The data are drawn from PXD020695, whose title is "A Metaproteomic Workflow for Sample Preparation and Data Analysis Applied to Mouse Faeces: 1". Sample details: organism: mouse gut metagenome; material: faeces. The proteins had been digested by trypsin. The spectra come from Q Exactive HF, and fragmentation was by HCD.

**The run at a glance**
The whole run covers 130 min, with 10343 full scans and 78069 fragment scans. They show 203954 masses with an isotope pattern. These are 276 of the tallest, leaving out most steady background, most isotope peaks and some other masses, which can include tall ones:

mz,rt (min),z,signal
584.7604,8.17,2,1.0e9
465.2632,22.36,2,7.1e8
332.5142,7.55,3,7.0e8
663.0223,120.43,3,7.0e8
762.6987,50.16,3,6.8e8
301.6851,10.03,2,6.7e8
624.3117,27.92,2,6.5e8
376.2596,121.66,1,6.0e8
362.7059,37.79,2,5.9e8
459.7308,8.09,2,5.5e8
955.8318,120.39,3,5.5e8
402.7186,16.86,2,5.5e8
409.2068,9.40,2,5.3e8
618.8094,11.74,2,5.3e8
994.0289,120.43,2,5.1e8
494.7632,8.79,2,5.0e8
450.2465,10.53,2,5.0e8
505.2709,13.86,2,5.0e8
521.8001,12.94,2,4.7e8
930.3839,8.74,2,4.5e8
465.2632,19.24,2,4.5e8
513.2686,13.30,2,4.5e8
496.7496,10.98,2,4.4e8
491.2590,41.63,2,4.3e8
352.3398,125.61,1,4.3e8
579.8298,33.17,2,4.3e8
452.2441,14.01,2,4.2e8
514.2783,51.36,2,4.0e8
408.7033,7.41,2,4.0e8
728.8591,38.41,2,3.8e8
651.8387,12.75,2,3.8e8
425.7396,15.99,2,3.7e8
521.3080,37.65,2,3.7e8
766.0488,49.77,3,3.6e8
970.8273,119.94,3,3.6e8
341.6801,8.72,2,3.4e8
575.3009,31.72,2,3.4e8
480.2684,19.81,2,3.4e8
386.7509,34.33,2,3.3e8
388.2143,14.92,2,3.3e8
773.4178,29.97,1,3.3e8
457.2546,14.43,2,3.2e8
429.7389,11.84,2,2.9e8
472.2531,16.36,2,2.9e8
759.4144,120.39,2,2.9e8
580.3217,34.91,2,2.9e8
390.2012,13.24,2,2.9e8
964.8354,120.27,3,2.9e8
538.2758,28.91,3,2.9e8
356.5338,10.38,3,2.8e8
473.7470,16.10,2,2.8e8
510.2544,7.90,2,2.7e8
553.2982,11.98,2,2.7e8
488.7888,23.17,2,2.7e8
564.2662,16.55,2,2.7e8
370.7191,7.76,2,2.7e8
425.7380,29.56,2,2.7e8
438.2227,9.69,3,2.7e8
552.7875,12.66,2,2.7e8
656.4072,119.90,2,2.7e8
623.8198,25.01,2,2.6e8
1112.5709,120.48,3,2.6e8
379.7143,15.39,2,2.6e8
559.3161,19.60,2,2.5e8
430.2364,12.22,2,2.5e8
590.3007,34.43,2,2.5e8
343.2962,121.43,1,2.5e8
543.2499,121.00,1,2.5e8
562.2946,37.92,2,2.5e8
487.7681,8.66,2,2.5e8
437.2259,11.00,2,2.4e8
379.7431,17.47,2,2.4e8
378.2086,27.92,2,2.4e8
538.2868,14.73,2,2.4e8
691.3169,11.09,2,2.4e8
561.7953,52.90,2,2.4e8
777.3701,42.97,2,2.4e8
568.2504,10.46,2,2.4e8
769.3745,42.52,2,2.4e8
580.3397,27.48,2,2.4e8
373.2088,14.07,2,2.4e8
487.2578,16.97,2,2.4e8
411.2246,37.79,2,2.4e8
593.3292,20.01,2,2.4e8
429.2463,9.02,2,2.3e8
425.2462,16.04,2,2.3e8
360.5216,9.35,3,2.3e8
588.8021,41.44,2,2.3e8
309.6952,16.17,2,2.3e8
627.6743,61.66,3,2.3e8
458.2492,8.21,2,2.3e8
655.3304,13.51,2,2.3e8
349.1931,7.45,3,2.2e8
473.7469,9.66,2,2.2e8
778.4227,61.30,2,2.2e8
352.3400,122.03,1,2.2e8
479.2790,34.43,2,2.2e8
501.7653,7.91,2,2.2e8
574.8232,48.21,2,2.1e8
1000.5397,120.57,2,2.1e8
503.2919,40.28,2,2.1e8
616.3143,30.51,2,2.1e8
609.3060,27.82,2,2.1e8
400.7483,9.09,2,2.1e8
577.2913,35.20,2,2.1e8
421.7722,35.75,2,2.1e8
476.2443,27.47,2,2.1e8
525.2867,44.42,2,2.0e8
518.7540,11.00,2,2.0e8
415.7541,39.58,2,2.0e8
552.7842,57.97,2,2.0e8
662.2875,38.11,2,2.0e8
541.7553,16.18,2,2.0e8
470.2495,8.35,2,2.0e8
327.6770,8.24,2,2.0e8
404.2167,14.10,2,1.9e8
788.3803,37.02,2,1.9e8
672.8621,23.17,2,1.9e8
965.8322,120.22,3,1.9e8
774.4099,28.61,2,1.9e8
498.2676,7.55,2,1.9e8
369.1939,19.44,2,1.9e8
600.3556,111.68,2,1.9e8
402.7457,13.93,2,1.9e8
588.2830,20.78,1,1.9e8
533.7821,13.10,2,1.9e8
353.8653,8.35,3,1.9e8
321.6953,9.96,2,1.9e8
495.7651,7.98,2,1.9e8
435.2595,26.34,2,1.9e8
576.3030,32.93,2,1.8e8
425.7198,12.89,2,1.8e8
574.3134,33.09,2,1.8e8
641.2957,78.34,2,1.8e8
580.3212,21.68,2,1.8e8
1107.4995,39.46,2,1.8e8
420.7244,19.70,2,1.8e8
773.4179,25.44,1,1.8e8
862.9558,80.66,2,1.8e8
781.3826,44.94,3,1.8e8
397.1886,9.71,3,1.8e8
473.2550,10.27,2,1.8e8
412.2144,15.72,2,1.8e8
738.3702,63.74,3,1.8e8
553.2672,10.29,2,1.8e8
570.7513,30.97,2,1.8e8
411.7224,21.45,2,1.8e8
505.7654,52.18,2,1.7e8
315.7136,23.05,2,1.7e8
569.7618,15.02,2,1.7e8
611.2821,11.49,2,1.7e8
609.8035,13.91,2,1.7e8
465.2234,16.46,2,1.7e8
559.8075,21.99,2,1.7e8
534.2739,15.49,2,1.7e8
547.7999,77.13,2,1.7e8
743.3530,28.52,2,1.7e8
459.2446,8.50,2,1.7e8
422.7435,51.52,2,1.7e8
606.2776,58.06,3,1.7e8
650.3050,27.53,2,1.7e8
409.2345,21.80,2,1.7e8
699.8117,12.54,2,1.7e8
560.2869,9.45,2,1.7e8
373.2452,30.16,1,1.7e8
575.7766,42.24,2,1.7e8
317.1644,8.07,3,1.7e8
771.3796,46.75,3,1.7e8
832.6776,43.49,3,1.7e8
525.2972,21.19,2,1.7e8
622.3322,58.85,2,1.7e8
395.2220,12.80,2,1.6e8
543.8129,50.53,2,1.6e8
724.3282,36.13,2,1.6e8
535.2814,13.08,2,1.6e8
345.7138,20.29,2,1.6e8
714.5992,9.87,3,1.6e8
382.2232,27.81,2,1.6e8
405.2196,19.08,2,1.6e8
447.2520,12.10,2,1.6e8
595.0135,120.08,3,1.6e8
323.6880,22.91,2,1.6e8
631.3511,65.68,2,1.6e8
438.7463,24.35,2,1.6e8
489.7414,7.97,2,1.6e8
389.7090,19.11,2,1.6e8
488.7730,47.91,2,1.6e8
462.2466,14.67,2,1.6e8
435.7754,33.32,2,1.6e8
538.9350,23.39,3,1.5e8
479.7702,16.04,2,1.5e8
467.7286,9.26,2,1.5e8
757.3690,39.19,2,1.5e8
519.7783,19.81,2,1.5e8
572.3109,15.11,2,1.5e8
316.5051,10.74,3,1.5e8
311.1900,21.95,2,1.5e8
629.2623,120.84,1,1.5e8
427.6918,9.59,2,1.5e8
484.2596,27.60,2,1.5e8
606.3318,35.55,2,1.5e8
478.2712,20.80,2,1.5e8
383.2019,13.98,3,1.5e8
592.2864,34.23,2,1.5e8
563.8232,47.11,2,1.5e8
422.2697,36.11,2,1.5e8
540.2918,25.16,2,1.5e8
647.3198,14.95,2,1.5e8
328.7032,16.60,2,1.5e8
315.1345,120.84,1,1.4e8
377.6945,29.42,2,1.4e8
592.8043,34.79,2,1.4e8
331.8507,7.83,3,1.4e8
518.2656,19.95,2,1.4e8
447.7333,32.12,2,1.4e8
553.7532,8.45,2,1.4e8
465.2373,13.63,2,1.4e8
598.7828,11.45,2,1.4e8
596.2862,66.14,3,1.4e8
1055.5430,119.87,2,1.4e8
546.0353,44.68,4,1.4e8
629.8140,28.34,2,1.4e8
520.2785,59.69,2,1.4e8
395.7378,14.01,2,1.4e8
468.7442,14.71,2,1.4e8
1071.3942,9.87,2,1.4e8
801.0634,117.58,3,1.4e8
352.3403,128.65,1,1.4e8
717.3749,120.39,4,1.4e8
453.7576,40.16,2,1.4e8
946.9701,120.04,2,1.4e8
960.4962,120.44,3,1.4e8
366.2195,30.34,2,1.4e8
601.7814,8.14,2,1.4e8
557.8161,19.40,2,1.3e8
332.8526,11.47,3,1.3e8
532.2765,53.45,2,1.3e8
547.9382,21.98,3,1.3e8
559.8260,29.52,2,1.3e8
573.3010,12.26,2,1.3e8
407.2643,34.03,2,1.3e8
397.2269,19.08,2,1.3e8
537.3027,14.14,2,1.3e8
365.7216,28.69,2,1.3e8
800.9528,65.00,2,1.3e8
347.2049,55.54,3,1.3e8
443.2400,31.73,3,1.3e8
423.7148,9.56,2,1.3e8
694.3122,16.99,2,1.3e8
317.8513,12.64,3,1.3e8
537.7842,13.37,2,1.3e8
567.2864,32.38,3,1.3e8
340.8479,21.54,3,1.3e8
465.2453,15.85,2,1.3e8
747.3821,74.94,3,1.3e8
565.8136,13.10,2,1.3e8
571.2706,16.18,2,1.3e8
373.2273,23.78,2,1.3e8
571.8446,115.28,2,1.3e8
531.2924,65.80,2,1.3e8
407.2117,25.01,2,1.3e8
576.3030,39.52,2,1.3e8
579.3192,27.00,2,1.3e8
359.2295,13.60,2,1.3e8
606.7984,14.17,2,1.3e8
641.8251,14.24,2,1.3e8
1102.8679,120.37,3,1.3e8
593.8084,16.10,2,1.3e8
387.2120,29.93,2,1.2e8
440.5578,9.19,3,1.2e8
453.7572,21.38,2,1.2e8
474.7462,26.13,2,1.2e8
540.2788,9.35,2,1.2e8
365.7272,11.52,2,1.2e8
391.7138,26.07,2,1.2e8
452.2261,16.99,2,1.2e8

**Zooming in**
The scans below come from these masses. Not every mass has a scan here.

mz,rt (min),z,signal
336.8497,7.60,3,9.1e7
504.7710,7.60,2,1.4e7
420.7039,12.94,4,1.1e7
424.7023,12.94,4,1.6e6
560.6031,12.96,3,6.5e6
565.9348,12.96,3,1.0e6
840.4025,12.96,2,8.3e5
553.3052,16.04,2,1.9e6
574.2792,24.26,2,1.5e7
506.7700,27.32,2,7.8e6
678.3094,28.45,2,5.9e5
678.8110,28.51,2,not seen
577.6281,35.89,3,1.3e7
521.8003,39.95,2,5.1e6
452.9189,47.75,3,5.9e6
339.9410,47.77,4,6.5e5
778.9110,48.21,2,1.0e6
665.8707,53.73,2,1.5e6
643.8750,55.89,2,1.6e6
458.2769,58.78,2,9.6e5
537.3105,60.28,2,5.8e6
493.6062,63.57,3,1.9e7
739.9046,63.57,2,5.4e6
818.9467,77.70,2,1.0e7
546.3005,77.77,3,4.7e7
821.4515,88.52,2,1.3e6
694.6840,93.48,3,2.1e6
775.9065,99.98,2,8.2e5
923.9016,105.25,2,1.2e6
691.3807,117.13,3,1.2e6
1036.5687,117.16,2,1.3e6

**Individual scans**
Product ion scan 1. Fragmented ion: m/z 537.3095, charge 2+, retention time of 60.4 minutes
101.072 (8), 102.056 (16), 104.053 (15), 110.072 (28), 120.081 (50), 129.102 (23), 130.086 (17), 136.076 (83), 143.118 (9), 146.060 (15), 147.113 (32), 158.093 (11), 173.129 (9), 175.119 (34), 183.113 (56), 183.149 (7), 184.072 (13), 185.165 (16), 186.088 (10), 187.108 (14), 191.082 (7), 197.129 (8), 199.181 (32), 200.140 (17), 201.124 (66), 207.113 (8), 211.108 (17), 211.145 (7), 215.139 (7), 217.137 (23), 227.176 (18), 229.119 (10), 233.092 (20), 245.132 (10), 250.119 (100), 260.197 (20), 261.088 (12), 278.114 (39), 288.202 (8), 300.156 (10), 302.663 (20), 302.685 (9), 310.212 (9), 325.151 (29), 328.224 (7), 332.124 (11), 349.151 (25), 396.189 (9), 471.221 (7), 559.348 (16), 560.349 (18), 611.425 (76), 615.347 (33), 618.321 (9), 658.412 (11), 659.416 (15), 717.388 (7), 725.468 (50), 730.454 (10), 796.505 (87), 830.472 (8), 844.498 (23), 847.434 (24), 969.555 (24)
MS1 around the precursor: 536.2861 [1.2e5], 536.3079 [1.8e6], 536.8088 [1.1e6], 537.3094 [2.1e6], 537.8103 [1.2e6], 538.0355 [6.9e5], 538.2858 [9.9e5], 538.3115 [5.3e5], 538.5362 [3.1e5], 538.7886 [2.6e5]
Possible sequences:
1) NYANPLLLR 99%
Assigned peaks:
y1 175.119
y2 288.202
y5 611.425
y6 725.468
y7 796.505
b2 278.114
b3 349.151
y1-NH3 158.093
b2-NH3 261.088
b3-NH3 332.124
a2 250.119
immonium Y 136.076

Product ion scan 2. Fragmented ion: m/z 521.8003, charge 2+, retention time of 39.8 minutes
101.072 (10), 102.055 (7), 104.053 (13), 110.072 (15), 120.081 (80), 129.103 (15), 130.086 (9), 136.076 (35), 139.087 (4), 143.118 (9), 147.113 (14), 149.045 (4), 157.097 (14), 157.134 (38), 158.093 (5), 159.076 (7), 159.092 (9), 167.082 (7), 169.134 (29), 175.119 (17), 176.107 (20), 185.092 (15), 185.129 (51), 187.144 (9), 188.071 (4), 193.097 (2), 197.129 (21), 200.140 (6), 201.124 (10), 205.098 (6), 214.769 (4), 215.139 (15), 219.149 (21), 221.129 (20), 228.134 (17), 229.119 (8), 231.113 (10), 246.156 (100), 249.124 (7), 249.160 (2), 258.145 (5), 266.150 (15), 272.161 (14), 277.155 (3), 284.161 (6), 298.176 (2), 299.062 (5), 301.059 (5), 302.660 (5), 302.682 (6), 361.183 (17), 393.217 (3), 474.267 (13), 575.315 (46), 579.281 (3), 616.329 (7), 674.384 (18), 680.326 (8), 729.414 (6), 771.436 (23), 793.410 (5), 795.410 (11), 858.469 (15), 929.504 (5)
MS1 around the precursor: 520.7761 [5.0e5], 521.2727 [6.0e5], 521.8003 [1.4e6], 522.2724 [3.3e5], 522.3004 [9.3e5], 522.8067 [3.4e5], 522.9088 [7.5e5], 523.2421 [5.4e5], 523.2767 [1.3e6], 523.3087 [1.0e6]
Possible sequences:
1) LASPVTLN(deam)AR 99%
Assigned peaks:
y1 175.119
y2 246.156
y3 361.183
y4 474.267
y5 575.315
y6 674.384
y7 771.436
y8 858.469
y9 929.504
b2 185.129
b3 272.161
y1-NH3 158.093
a2 157.134
internal SPV-H2O 266.150
internal SPV 284.161
internal PVT 298.176

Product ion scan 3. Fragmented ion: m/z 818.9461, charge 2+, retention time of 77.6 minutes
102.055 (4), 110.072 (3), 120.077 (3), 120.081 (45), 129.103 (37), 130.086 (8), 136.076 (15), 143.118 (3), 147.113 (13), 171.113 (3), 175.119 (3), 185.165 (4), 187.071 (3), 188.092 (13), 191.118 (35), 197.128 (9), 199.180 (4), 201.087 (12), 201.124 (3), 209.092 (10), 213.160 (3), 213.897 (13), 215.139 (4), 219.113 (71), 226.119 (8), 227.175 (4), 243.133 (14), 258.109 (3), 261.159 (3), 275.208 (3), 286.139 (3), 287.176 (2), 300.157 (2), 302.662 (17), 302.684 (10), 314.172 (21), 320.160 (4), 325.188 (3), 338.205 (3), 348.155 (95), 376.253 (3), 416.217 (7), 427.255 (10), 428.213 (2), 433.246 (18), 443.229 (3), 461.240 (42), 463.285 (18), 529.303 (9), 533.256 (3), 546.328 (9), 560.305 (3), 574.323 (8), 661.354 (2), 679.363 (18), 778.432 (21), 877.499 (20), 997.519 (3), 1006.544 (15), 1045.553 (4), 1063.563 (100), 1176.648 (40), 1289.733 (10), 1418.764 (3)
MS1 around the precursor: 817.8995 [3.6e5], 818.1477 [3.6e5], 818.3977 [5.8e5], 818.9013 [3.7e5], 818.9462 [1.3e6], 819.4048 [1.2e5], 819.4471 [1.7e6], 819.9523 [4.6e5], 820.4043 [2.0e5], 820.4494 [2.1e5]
Possible sequences:
1) FAELLGEVVTDSTKK 99%
Assigned peaks:
y1 147.113
y2 275.208
y3 376.253
y4 463.285
y6 679.363
y7 778.432
y8 877.499
y9 1006.544
y10 1063.563
y11 1176.648
y12 1289.733
y13 1418.764
b2 219.113
b3 348.155
b4 461.240
b5 574.323
y1-H2O 129.103
y1-NH3 130.086
y5-H2O 560.305
y6-H2O 661.354
y10-H2O 1045.553
b4-H2O 443.229
a2 191.118
a3 320.160
a4 433.246
a5 546.328
internal LG-CO 143.118
internal LG 171.113
internal GE 187.071
internal LL-CO 199.180
internal AE 201.087
internal VT 201.124
internal EL-CO 215.139
internal LL 227.175
internal EL 243.133
internal GEV 286.139
internal LGE 300.157
internal AEL 314.172
internal AELL 427.255
immonium E 102.055
immonium F 120.081

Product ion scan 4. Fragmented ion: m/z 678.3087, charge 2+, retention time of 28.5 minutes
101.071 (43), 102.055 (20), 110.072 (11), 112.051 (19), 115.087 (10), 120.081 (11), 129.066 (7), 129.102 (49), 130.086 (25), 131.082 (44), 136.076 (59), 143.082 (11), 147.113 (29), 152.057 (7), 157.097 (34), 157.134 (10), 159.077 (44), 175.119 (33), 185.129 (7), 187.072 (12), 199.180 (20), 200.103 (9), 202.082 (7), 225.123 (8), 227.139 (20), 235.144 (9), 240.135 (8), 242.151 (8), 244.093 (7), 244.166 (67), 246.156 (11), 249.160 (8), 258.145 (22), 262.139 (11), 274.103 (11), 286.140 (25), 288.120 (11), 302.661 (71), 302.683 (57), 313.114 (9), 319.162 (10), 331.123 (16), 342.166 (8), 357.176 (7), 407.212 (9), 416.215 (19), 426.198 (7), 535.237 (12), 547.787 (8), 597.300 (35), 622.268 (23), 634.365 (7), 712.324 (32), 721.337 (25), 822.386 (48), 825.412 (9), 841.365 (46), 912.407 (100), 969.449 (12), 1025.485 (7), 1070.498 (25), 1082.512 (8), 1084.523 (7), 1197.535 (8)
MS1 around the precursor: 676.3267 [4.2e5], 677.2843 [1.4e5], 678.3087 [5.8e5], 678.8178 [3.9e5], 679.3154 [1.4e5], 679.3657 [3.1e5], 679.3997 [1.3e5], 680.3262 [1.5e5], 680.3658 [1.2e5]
Possible sequences:
1) SADGLAEDAYTSR 99%
Assigned peaks:
y1 175.119
y5 597.300
y6 712.324
y7 841.365
y8 912.407
y9 1025.485
y10 1082.512
y11 1197.535
b2 159.077
b3 274.103
b4 331.123
b4-H2O 313.114
b5-H2O 426.198
a2 131.082
internal GLA 242.151
internal ADG 244.093
internal DGL 286.140
internal ADGL 357.176
immonium E 102.055
immonium Y 136.076

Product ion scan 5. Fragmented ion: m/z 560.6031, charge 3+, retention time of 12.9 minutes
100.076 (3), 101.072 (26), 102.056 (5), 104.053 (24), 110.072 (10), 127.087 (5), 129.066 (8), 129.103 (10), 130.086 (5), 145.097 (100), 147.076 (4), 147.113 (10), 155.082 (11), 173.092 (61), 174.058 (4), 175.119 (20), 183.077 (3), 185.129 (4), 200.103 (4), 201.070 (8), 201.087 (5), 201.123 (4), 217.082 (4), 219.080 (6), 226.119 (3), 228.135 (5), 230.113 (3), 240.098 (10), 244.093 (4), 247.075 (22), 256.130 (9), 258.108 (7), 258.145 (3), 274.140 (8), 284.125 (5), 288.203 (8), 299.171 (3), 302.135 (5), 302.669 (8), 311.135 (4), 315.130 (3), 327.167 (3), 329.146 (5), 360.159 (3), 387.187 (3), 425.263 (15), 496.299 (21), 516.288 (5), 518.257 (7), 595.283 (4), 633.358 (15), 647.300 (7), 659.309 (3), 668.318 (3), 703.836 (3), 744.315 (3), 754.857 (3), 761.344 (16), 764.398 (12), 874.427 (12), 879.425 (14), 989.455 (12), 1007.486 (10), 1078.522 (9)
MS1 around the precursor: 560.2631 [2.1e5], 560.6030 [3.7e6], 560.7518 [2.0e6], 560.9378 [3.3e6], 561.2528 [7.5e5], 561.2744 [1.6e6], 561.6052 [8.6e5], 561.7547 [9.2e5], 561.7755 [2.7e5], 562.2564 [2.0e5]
Possible sequences:
1) TATADQAQEMHAHIR 99%
Assigned peaks:
y1 175.119
y2 288.203
y3 425.263
y4 496.299
y5 633.358
y6 764.398
y11++ 668.318
y12++ 703.836
b2 173.092
b3 274.140
b2-H2O 155.082
b3-H2O 256.130
b4-H2O 327.167
a2 145.097
internal QA 200.103
internal QE-CO 230.113
internal QE-H2O 240.098
internal DQ 244.093
internal QE 258.108
internal AQE-H2O 311.135
internal ADQ 315.130
internal AQE 329.146
immonium Q 101.072
immonium E 102.056
immonium M 104.053
immonium H 110.072

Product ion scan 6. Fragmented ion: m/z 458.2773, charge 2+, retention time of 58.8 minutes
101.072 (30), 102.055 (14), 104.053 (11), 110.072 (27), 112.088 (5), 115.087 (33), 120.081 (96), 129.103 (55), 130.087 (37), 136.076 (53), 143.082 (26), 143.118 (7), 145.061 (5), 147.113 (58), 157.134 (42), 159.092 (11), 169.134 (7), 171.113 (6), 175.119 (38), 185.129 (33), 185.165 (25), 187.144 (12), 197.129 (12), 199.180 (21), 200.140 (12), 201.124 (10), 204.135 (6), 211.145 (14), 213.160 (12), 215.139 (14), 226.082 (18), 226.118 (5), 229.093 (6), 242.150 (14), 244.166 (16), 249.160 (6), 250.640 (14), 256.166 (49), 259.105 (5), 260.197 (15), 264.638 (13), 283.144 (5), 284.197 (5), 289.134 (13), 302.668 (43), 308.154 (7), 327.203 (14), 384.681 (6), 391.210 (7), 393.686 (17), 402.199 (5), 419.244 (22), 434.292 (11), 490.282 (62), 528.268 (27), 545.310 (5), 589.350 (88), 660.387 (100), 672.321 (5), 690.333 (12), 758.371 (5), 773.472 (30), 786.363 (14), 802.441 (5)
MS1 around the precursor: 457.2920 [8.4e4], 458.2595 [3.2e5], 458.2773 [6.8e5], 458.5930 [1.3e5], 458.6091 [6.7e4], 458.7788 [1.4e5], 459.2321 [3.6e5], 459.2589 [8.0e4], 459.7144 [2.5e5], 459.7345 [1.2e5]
Possible sequences:
1) AALAVALMR 95%
Assigned peaks:
y1 175.119
y3 419.244
y4 490.282
y5 589.350
y6 660.387
y7 773.472
b2 143.082
b3 256.166
b4 327.203
y2-NH3 289.134
a2 115.087
internal AVA 242.150
internal LAV 284.197
immonium M 104.053
immonium R-NH3 112.088

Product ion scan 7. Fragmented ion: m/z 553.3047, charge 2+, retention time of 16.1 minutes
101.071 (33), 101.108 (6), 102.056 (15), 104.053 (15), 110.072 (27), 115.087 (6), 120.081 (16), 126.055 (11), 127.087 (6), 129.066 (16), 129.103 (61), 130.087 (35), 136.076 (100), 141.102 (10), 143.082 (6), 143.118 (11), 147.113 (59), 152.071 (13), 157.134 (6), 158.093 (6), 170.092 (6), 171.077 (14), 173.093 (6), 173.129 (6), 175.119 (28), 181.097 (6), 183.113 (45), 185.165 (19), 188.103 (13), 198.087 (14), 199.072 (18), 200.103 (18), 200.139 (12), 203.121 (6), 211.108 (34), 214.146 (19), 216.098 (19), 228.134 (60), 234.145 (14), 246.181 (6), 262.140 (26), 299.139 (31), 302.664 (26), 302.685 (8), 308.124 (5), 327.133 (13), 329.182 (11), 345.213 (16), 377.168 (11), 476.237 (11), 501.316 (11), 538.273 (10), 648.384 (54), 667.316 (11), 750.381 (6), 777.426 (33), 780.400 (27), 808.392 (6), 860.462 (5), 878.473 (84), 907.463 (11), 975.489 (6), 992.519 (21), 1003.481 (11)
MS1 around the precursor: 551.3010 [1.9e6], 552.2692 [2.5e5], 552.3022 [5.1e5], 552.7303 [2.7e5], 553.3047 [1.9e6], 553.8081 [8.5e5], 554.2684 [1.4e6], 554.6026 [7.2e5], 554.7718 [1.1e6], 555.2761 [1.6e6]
Possible sequences:
1) LNTEFRPTK 99%
Assigned peaks:
y1 147.113
y3 345.213
y4 501.316
y5 648.384
y6 777.426
y7 878.473
y8 992.519
b2 228.134
b3 329.182
y1-H2O 129.103
y1-NH3 130.087
y7-H2O 860.462
y8-NH3 975.489
b2-NH3 211.108
a2 200.139
immonium K 101.108
immonium E 102.056
immonium F 120.081

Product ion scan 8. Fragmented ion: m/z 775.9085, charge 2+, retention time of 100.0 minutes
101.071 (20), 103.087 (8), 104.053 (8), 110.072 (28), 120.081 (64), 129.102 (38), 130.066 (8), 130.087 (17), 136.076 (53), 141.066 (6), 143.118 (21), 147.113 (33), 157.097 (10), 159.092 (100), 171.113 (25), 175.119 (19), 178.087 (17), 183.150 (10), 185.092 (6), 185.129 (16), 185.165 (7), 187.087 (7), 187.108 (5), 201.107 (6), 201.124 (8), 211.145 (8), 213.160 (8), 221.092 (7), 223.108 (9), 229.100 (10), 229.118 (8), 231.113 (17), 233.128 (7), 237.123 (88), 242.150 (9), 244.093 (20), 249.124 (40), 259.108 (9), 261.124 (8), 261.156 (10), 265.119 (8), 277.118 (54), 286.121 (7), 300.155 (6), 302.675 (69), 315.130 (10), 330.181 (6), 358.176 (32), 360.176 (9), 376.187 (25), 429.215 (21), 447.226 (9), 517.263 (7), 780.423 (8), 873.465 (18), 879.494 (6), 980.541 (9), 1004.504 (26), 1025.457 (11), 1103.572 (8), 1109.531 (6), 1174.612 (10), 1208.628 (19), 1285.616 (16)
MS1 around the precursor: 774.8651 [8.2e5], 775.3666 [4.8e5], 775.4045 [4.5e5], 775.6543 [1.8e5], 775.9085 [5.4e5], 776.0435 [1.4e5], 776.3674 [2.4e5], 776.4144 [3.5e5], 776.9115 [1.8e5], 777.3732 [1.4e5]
Possible sequences:
1) EFVAVMDEAQALVK selected as M+1 90%
Assigned peaks:
y1 147.113
y8 873.465
y9 1004.504
y10 1103.572
y11 1174.612
b2 277.118
b3 376.187
b4 447.226
y1-H2O 129.102
y1-NH3 130.087
b2-H2O 259.108
b3-H2O 358.176
b4-H2O 429.215
a2 249.124
immonium Q 101.071
immonium M 104.053
immonium F 120.081

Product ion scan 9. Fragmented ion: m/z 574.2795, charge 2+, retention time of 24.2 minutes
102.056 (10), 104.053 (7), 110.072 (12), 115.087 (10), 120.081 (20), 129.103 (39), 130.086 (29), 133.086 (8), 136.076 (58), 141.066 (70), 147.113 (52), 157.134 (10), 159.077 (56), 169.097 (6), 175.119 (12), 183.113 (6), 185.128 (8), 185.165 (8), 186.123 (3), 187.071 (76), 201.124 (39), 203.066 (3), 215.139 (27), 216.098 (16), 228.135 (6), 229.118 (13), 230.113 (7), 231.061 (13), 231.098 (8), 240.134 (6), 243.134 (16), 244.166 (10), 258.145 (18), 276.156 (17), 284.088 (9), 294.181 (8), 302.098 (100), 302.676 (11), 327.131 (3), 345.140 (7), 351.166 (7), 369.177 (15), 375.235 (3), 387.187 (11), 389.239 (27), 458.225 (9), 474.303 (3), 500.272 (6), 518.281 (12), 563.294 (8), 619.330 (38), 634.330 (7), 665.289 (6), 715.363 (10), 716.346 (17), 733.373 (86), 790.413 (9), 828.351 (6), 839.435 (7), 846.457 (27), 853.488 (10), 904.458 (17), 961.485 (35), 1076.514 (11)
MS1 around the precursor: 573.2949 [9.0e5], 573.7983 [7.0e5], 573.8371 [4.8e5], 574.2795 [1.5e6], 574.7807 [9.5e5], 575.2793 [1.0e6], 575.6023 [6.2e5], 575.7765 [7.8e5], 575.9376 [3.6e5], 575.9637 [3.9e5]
Possible sequences:
1) ADDLNTELEK 99%
Assigned peaks:
y1 147.113
y2 276.156
y3 389.239
y4 518.281
y5 619.330
y6 733.373
y7 846.457
y8 961.485
y9 1076.514
b2 187.071
b3 302.098
y1-H2O 129.103
y1-NH3 130.086
y2-H2O 258.145
y4-H2O 500.272
y6-H2O 715.363
y6-NH3 716.346
b3-H2O 284.088
a2 159.077
internal DL-CO 201.124
internal DD-CO 203.066
internal EL-CO 215.139
internal NT 216.098
internal LN 228.135
internal DL 229.118
internal DD 231.061
internal TE 231.098
internal EL 243.134
internal NTE-H2O 327.131
internal NTE 345.140
internal LNTE 458.225
immonium E 102.056

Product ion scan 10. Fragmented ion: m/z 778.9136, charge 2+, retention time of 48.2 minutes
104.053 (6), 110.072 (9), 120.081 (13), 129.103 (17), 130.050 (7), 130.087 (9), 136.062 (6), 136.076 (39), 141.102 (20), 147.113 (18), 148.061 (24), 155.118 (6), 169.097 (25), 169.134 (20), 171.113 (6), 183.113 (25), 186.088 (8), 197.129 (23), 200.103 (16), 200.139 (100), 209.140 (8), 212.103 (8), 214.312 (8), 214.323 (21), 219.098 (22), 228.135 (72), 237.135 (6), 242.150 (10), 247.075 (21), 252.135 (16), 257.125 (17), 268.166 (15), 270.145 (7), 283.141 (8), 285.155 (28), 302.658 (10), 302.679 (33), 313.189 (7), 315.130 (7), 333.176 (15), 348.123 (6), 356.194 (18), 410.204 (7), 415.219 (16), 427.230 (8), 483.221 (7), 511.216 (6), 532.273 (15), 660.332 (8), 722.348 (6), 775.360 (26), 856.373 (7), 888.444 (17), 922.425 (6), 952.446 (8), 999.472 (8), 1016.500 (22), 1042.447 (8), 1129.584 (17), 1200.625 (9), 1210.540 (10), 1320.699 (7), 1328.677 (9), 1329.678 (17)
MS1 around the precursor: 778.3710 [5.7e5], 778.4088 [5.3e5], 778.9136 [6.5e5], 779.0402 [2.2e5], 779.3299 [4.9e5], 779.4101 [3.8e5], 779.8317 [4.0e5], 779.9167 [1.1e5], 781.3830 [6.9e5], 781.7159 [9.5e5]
Possible sequences:
1) NIGAALQIDQAQADK selected as M+1 99%
Assigned peaks:
y1 147.113
y3 333.176
y5 532.273
y6 660.332
y7 775.360
y8 888.444
y9 1016.500
y10 1129.584
y11 1200.625
y13 1328.677
b2 228.135
b3 285.155
b4 356.194
b5 427.230
y1-H2O 129.103
y1-NH3 130.087
y9-NH3 999.472
b5-NH3 410.204
a2 200.139
internal IG 171.113
internal QA 200.103
internal LQ 242.150
internal ALQ 313.189
internal DQA 315.130
y13 isotope 1329.678

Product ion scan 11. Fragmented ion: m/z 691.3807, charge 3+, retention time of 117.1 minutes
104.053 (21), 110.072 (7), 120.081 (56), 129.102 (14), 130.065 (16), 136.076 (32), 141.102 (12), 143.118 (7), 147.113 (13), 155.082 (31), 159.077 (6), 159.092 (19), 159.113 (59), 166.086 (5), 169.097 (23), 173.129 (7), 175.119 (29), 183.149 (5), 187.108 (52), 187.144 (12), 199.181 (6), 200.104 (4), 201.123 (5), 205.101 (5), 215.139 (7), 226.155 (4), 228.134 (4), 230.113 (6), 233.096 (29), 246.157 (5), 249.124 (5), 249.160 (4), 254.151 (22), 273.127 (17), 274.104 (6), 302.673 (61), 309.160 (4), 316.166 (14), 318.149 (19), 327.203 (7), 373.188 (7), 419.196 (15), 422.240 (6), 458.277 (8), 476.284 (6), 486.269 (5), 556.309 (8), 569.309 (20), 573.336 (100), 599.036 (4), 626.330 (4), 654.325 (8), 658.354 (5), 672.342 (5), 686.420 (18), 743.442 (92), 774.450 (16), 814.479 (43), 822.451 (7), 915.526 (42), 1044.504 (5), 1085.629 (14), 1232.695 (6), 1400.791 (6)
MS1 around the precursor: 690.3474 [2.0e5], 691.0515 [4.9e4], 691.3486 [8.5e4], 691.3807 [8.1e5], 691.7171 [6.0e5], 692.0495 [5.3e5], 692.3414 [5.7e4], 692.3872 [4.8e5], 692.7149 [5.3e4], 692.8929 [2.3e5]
Possible sequences:
1) SVMTPGVPAFGLTAGLPSTLR 99%
Assigned peaks:
y1 175.119
y4 476.284
y5 573.336
y6 686.420
y7 743.442
y8 814.479
y9 915.526
y11 1085.629
y12 1232.695
y14 1400.791
b2 187.108
b3 318.149
b4 419.196
b7 672.342
y4-H2O 458.277
y5-NH3 556.309
b2-H2O 169.097
b7-H2O 654.325
a2 159.113
internal PG 155.082
internal LT-CO 187.144
internal MT-CO 205.101
internal LT 215.139
internal TAG 230.113
internal MT 233.096
internal PGV 254.151
internal PAF 316.166
internal PAFG 373.188
internal PGVPA 422.240
internal PAFGL 486.269
internal PGVPAF 569.309
immonium M 104.053
immonium F 120.081

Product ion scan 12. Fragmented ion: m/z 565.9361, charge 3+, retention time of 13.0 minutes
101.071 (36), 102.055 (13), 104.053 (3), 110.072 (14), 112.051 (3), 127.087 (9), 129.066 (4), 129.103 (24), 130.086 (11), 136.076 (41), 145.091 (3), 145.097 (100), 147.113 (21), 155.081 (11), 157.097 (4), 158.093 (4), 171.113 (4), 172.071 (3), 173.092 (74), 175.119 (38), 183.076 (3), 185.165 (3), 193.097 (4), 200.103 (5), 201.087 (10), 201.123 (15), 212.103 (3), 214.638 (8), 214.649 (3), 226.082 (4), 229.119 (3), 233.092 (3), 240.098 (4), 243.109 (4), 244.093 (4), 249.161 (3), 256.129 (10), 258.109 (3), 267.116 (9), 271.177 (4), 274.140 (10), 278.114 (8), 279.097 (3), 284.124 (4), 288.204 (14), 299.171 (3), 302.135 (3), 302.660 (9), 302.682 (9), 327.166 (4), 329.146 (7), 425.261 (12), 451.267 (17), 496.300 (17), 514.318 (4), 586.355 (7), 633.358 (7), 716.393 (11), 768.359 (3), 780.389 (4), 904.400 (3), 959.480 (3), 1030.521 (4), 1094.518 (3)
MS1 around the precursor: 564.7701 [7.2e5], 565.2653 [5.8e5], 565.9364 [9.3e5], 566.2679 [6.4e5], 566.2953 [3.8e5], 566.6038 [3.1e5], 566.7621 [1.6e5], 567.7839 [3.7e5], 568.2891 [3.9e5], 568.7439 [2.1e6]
Relative to scan 5, this peptide measures about 16.00 Da heavier. The peaks in common include that scan's b2, b3, y1, y2, y3, y4 and y5. Shifted by that mass: scan 5's y6 to 780.389.
Possible sequences:
1) TATADQAQEM(ox)HAHIR 99%
Assigned peaks:
y1 175.119
y2 288.204
y3 425.261
y4 496.300
y5 633.358
y6 780.389
b2 173.092
b3 274.140
y1-NH3 158.093
y2-NH3 271.177
y6-CH4SO 716.393
b2-H2O 155.081
b3-H2O 256.129
b4-H2O 327.166
a2 145.097
internal QA 200.103
internal QE-H2O 240.098
internal DQ 244.093
internal QE 258.109
internal AQE 329.146
immonium Q 101.071
immonium E 102.055
immonium M 104.053
immonium H 110.072

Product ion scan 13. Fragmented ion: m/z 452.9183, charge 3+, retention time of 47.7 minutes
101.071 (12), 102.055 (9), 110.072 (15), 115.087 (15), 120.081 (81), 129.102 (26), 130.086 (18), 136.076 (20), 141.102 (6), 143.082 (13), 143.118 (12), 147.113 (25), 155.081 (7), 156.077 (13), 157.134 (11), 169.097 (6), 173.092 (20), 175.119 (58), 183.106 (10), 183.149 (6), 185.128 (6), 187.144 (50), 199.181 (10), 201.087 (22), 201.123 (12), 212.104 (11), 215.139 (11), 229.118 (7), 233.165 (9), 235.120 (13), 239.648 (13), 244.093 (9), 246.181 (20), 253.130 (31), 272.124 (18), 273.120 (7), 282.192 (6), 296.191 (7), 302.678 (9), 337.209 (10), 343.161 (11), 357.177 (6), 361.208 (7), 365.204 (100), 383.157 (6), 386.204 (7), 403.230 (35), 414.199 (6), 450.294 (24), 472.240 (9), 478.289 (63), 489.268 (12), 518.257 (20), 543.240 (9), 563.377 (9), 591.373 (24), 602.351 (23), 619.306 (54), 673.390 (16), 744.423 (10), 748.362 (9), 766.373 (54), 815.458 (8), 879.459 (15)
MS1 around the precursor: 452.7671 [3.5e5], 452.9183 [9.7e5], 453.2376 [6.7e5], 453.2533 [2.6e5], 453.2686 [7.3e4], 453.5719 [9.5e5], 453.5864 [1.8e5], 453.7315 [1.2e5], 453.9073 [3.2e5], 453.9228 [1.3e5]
Possible sequences:
1) RAHLLFTDLDR 95%
2) RAHLLFTDIDR 5%
These differ only by I and L, which have the same mass.
Assigned peaks, taking the likeliest candidate:
y1 175.119
y3 403.230
y4 518.257
y5 619.306
y6 766.373
y7 879.459
b3 365.204
b3++ 183.106
b4 478.289
b4++ 239.648
b5 591.373
b5++ 296.191
y2-NH3 273.120
y3-NH3 386.204
y6-H2O 748.362
b6-NH3++ 361.208
a3 337.209
a4 450.294
a5 563.377
internal DL-CO 201.123
internal DL 229.118
immonium H 110.072
immonium F 120.081

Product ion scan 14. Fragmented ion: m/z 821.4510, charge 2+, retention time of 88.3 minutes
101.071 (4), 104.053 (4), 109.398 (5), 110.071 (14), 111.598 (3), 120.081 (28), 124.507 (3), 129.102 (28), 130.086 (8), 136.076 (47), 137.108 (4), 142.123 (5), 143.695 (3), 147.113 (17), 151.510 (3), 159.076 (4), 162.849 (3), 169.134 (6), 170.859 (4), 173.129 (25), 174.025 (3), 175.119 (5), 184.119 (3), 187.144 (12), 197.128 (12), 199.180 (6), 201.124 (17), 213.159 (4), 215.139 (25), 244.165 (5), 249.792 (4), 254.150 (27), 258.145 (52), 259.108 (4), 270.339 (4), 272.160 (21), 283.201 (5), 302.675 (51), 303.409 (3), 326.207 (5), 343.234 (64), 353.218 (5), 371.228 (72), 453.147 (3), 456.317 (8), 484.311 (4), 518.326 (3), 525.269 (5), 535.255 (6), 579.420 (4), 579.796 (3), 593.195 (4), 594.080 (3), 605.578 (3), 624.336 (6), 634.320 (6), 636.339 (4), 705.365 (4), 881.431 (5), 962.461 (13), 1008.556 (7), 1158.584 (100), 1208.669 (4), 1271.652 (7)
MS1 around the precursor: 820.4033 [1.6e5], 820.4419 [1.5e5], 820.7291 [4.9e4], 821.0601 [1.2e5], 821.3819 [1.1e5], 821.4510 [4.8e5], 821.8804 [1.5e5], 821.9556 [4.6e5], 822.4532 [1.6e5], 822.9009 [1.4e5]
Possible sequences: not identified

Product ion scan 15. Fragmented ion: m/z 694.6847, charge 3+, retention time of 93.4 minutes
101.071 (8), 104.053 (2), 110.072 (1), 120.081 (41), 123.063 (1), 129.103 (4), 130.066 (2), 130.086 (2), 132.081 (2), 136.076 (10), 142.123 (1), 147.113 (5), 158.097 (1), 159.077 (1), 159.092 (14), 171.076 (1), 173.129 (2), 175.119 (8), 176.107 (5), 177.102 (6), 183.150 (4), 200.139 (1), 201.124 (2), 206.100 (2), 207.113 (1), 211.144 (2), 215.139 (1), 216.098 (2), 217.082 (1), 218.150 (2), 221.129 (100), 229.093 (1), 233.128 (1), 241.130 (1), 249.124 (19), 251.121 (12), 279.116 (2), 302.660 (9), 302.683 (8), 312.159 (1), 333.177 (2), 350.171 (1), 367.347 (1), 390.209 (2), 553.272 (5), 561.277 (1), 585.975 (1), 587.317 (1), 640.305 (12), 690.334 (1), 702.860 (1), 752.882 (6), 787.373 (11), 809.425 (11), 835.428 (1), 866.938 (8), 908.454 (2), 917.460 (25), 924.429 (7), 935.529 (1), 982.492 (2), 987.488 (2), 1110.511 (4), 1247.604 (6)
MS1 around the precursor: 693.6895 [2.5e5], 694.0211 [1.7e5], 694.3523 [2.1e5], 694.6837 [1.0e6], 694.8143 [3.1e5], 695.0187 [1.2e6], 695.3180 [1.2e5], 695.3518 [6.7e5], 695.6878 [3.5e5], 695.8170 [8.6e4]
Possible sequences:
1) TFTDLTRPYSIFSYNTR 99%
Assigned peaks:
y1 175.119
y3 390.209
y4 553.272
y5 640.305
y6 787.373
y8 987.488
y10 1247.604
y12++ 752.882
y13++ 809.425
y14++ 866.938
y15++ 917.460
b2 249.124
b3 350.171
b7 835.428
y15-H2O++ 908.454
a2 221.129
internal SI-CO 173.129
internal SI 201.124
internal LT 215.139
internal NT 216.098
internal TD 217.082
immonium F 120.081
immonium Y 136.076

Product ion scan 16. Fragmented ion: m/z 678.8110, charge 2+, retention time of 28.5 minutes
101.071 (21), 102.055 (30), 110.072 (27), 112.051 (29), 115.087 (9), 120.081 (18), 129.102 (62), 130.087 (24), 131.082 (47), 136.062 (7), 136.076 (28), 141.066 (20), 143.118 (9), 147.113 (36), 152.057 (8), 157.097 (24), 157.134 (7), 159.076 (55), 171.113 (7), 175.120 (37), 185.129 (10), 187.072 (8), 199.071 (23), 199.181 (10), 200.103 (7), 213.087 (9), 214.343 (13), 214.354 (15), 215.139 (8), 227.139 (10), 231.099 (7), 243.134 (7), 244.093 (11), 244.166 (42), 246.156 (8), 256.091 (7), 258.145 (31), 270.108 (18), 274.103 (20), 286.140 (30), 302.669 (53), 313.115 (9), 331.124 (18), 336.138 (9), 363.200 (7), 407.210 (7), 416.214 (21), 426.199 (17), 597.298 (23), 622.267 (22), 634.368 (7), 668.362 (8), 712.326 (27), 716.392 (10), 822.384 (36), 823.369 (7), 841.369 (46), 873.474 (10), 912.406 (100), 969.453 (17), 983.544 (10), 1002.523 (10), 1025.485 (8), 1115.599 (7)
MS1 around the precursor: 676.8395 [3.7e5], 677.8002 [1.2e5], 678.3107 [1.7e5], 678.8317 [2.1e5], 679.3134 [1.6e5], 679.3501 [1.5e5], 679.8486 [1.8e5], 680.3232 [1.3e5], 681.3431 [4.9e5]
Possible sequences:
1) SADGLAEDAYTSR selected as M+1 99%
Assigned peaks:
y1 175.120
y3 363.200
y5 597.298
y6 712.326
y7 841.369
y8 912.406
y9 1025.485
b2 159.076
b3 274.103
b4 331.124
b2-H2O 141.066
b3-H2O 256.091
b4-H2O 313.115
b5-H2O 426.199
a2 131.082
internal ADG 244.093
internal DGL 286.140
immonium E 102.055
immonium Y 136.076

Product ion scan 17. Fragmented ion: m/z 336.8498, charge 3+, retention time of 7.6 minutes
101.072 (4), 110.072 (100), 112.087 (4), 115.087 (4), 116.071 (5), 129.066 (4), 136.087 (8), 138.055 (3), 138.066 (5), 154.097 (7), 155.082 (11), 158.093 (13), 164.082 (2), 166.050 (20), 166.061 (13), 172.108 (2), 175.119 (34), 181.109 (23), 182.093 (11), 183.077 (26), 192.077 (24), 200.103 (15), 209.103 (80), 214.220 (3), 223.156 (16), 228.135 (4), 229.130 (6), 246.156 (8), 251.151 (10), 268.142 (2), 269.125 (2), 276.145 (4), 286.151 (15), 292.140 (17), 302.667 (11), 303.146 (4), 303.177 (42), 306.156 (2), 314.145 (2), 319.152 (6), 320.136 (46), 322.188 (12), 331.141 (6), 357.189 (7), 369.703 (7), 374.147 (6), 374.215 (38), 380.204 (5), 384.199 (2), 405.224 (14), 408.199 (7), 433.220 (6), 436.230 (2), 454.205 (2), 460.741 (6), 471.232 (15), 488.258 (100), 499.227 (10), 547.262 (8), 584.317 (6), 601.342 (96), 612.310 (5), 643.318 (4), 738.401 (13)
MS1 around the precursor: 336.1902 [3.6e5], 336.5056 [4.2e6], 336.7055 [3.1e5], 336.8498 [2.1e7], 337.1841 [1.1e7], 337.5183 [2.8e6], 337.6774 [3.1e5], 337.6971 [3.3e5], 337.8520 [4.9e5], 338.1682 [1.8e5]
Possible sequences:
1) AQAHINAGAR 99%
Assigned peaks:
y1 175.119
y2 246.156
y3 303.177
y4 374.215
y5 488.258
y6 601.342
y7 738.401
y7++ 369.703
y8++ 405.224
b2 200.103
b4 408.199
y1-NH3 158.093
y2-NH3 229.130
y3-NH3 286.151
y4-NH3 357.189
y5-NH3 471.232
y6-NH3 584.317
y9-NH3++ 460.741
b2-H2O 182.093
b2-NH3 183.077
a2 172.108
a4 380.204
internal AG 129.066
internal AH-CO 181.109
internal AH 209.103
internal HI-CO 223.156
internal IN 228.135
internal HI 251.151
internal NAGA 314.145
internal AHI 322.188
internal AHIN 436.230
immonium Q 101.072
immonium H 110.072
immonium R-NH3 112.087

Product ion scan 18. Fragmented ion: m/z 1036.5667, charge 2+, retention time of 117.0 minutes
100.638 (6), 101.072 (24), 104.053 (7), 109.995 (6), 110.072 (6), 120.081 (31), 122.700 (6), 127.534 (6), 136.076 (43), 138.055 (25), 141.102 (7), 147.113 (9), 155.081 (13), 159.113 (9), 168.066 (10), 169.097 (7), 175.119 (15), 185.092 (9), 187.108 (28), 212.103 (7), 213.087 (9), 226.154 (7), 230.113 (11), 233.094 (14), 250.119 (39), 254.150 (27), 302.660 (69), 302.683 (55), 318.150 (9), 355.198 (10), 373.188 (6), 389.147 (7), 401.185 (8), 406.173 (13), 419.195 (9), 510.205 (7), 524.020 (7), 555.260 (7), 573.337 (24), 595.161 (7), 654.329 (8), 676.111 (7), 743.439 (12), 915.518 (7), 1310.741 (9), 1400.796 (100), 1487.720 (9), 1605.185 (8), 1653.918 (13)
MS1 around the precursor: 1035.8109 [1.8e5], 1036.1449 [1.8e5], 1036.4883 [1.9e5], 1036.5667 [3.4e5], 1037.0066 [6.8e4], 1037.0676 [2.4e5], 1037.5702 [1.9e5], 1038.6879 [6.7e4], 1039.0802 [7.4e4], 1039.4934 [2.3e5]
Same neutral mass as scan 11, at another charge and at about the same time. The peaks in common include that scan's b2, b3, b4, y1, y5, y7, y9 and y14.
Possible sequences:
1) SVMTPGVPAFGLTAGLPSTLR 90%
Assigned peaks:
y1 175.119
y5 573.337
y7 743.439
y9 915.518
y14 1400.796
y17 1653.918
b2 187.108
b3 318.150
b4 419.195
b2-H2O 169.097
b4-H2O 401.185
b6-H2O 555.260
b7-H2O 654.329
a2 159.113
internal TAG-H2O 212.103
internal TAG 230.113
internal PGV 254.150
internal TPGV 355.198
internal PAFG 373.188
immonium M 104.053
immonium F 120.081

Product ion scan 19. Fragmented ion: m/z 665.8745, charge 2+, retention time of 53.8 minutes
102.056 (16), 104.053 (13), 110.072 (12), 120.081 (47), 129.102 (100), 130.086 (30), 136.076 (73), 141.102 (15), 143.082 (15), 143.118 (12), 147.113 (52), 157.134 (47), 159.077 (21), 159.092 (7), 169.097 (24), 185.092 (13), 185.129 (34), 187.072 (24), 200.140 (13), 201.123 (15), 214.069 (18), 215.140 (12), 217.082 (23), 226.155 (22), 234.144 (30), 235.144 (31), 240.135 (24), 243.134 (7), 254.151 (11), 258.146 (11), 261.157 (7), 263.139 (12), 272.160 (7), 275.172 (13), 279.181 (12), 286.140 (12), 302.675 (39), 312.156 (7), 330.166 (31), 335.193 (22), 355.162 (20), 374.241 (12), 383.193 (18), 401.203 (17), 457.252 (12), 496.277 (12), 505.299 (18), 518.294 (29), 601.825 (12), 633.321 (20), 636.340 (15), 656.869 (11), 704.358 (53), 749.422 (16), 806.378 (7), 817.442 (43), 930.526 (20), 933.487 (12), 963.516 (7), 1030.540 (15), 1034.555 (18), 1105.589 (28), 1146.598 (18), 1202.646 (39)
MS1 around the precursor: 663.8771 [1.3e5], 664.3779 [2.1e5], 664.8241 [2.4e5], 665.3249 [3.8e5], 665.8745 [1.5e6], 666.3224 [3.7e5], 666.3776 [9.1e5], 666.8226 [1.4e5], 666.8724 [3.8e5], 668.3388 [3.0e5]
Possible sequences: unassigned

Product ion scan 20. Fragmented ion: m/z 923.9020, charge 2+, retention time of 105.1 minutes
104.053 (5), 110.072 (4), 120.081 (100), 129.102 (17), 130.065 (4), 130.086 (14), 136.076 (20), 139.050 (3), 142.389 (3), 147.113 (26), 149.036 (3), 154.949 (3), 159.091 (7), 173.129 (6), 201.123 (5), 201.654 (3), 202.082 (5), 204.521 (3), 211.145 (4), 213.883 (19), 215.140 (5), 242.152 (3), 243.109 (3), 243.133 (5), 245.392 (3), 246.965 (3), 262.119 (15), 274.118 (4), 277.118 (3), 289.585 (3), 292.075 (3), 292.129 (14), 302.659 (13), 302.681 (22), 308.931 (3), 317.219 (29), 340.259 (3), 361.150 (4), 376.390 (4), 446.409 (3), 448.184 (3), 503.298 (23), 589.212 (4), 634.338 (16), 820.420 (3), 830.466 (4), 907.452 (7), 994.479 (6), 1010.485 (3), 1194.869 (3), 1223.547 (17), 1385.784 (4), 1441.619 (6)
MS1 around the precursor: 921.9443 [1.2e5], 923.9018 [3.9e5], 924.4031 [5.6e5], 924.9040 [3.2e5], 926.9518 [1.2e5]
Possible sequences:
1) SGFNSMDNSSWMWGLK 99%
Assigned peaks:
y1 147.113
y3 317.219
y4 503.298
y5 634.338
y6 820.420
y7 907.452
y8 994.479
y10 1223.547
y12 1441.619
b3 292.129
y1-H2O 129.102
y1-NH3 130.086
b3-H2O 274.118
internal NS 202.082
internal FN 262.119
internal SSW 361.150
immonium M 104.053
immonium F 120.081
immonium W 159.091

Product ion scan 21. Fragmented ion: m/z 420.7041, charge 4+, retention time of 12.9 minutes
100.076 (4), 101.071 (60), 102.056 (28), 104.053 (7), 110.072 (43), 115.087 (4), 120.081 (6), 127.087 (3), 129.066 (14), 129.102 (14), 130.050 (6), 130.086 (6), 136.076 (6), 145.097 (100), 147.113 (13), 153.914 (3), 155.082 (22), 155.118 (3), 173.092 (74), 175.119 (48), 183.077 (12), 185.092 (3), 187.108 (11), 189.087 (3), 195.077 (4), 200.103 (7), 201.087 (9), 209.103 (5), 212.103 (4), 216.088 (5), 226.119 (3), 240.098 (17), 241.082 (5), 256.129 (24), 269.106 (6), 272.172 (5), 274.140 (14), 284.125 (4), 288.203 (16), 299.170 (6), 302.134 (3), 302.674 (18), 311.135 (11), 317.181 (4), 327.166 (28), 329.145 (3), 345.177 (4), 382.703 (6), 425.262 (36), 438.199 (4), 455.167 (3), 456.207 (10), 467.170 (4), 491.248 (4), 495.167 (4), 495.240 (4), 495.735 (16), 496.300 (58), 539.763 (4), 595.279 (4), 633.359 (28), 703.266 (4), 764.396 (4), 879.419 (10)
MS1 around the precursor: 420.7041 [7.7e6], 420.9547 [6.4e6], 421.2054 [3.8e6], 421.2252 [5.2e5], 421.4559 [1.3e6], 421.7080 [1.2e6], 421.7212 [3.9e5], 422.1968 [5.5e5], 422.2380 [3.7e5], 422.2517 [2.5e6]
The same neutral mass as scan 5, at another charge and at about the same time. Shared peaks include scan 5's b2, b3, y1, y2, y3, y4, y5 and y6.
Possible sequences:
1) TATADQAQEMHAHIR 99%
Assigned peaks:
y1 175.119
y2 288.203
y3 425.262
y4 496.300
y5 633.359
y5++ 317.181
y6 764.396
y6++ 382.703
b2 173.092
b3 274.140
b4 345.177
b2-H2O 155.082
b3-H2O 256.129
b4-H2O 327.166
a2 145.097
internal QA 200.103
internal HA 209.103
internal MH 269.106
internal AQE-H2O 311.135
internal AQE 329.145
immonium Q 101.071
immonium E 102.056
immonium M 104.053
immonium H 110.072

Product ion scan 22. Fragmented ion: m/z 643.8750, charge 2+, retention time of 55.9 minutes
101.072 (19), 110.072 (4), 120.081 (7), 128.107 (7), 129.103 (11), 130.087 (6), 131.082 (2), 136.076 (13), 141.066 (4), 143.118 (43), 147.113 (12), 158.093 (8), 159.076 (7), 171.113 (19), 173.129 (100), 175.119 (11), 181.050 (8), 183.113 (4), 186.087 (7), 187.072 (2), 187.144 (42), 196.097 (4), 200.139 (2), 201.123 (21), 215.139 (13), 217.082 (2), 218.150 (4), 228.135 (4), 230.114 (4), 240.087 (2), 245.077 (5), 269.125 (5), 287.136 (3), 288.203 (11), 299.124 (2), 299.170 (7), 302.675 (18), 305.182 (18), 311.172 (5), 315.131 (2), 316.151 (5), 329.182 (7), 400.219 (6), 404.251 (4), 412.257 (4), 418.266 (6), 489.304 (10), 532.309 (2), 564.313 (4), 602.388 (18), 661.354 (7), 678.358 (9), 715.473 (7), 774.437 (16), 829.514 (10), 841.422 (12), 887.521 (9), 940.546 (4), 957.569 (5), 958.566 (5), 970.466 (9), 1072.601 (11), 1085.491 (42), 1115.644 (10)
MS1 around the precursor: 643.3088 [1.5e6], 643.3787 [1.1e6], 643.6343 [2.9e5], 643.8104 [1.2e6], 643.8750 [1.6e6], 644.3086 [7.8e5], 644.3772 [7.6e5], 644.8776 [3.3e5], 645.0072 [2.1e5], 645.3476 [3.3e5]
Possible sequences:
1) TINAIIEQTGVK 90%
Assigned peaks:
y1 147.113
y4 404.251
y5 532.309
y6 661.354
y7 774.437
y8 887.521
y9 958.566
y10 1072.601
b2 215.139
b3 329.182
b4 400.219
y1-H2O 129.103
y1-NH3 130.087
y9-H2O 940.546
b3-H2O 311.172
a2 187.144
internal QTG-H2O 269.125
internal QTG 287.136
internal INA 299.170
internal INAI 412.257
immonium Q 101.072

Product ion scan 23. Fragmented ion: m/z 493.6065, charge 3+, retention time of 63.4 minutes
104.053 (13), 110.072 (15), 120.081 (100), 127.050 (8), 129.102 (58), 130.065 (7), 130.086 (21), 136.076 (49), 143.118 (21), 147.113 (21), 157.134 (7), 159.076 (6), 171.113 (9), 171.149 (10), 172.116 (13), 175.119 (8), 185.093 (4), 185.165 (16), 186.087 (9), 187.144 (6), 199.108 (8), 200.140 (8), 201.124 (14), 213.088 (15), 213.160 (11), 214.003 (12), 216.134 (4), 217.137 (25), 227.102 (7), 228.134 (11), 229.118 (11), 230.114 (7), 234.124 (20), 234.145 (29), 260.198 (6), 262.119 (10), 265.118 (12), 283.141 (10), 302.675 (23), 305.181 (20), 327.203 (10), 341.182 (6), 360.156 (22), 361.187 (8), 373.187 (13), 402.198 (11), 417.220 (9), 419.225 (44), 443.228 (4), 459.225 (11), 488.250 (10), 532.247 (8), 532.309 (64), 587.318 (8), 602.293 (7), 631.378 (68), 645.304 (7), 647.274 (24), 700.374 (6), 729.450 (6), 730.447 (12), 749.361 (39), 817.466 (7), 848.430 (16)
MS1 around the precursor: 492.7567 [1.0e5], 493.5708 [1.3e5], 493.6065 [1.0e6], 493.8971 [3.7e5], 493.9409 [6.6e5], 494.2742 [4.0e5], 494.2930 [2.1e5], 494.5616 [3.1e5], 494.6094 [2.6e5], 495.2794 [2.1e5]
Possible sequences:
1) NFKPDFVVLNASK 99%
Assigned peaks:
y1 147.113
y2 234.145
y3 305.181
y4 419.225
y5 532.309
y6 631.378
y7 730.447
b2 262.119
b5 602.293
b6 749.361
b7 848.430
y1-H2O 129.102
y1-NH3 130.086
y2-H2O 216.134
y4-NH3 402.198
b3-NH3 373.187
a2 234.124
internal AS 159.076
internal PD-CO 185.093
internal VL-CO 185.165
internal NA 186.087
internal LN-CO 200.140
internal PD 213.088
internal VL 213.160
internal LN 228.134
internal VLN 327.203
internal KPD 341.182
internal PDF 360.156
internal PDFV 459.225
internal FKPD 488.250
immonium F 120.081

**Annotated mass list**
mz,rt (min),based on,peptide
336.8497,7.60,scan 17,AQAHINAGAR
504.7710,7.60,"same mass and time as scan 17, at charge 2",AQAHINAGAR
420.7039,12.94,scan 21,TATADQAQEMHAHIR
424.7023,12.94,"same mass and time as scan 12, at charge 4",TATADQAQEM(ox)HAHIR
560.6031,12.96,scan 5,TATADQAQEMHAHIR
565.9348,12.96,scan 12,TATADQAQEM(ox)HAHIR
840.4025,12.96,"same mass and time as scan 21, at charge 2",TATADQAQEMHAHIR
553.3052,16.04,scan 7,LNTEFRPTK
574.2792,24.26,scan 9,ADDLNTELEK
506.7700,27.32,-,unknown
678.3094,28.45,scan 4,SADGLAEDAYTSR
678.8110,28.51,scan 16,SADGLAEDAYTSR selected as M+1
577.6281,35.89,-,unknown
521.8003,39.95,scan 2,LASPVTLN(deam)AR
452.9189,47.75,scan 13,RAHLLFTDLDR
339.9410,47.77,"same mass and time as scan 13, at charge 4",RAHLLFTDLDR
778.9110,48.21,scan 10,NIGAALQIDQAQADK selected as M+1
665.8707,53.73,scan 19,unknown
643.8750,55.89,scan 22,TINAIIEQTGVK
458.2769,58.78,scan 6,AALAVALMR
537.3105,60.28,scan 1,NYANPLLLR
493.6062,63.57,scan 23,NFKPDFVVLNASK
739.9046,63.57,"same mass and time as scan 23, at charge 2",NFKPDFVVLNASK
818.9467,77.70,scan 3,FAELLGEVVTDSTKK
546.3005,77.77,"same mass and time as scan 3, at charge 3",FAELLGEVVTDSTKK
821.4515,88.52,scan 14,unknown
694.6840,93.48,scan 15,TFTDLTRPYSIFSYNTR
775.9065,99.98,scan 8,EFVAVMDEAQALVK selected as M+1
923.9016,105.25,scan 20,SGFNSMDNSSWMWGLK
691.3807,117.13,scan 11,SVMTPGVPAFGLTAGLPSTLR
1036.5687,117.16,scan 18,SVMTPGVPAFGLTAGLPSTLR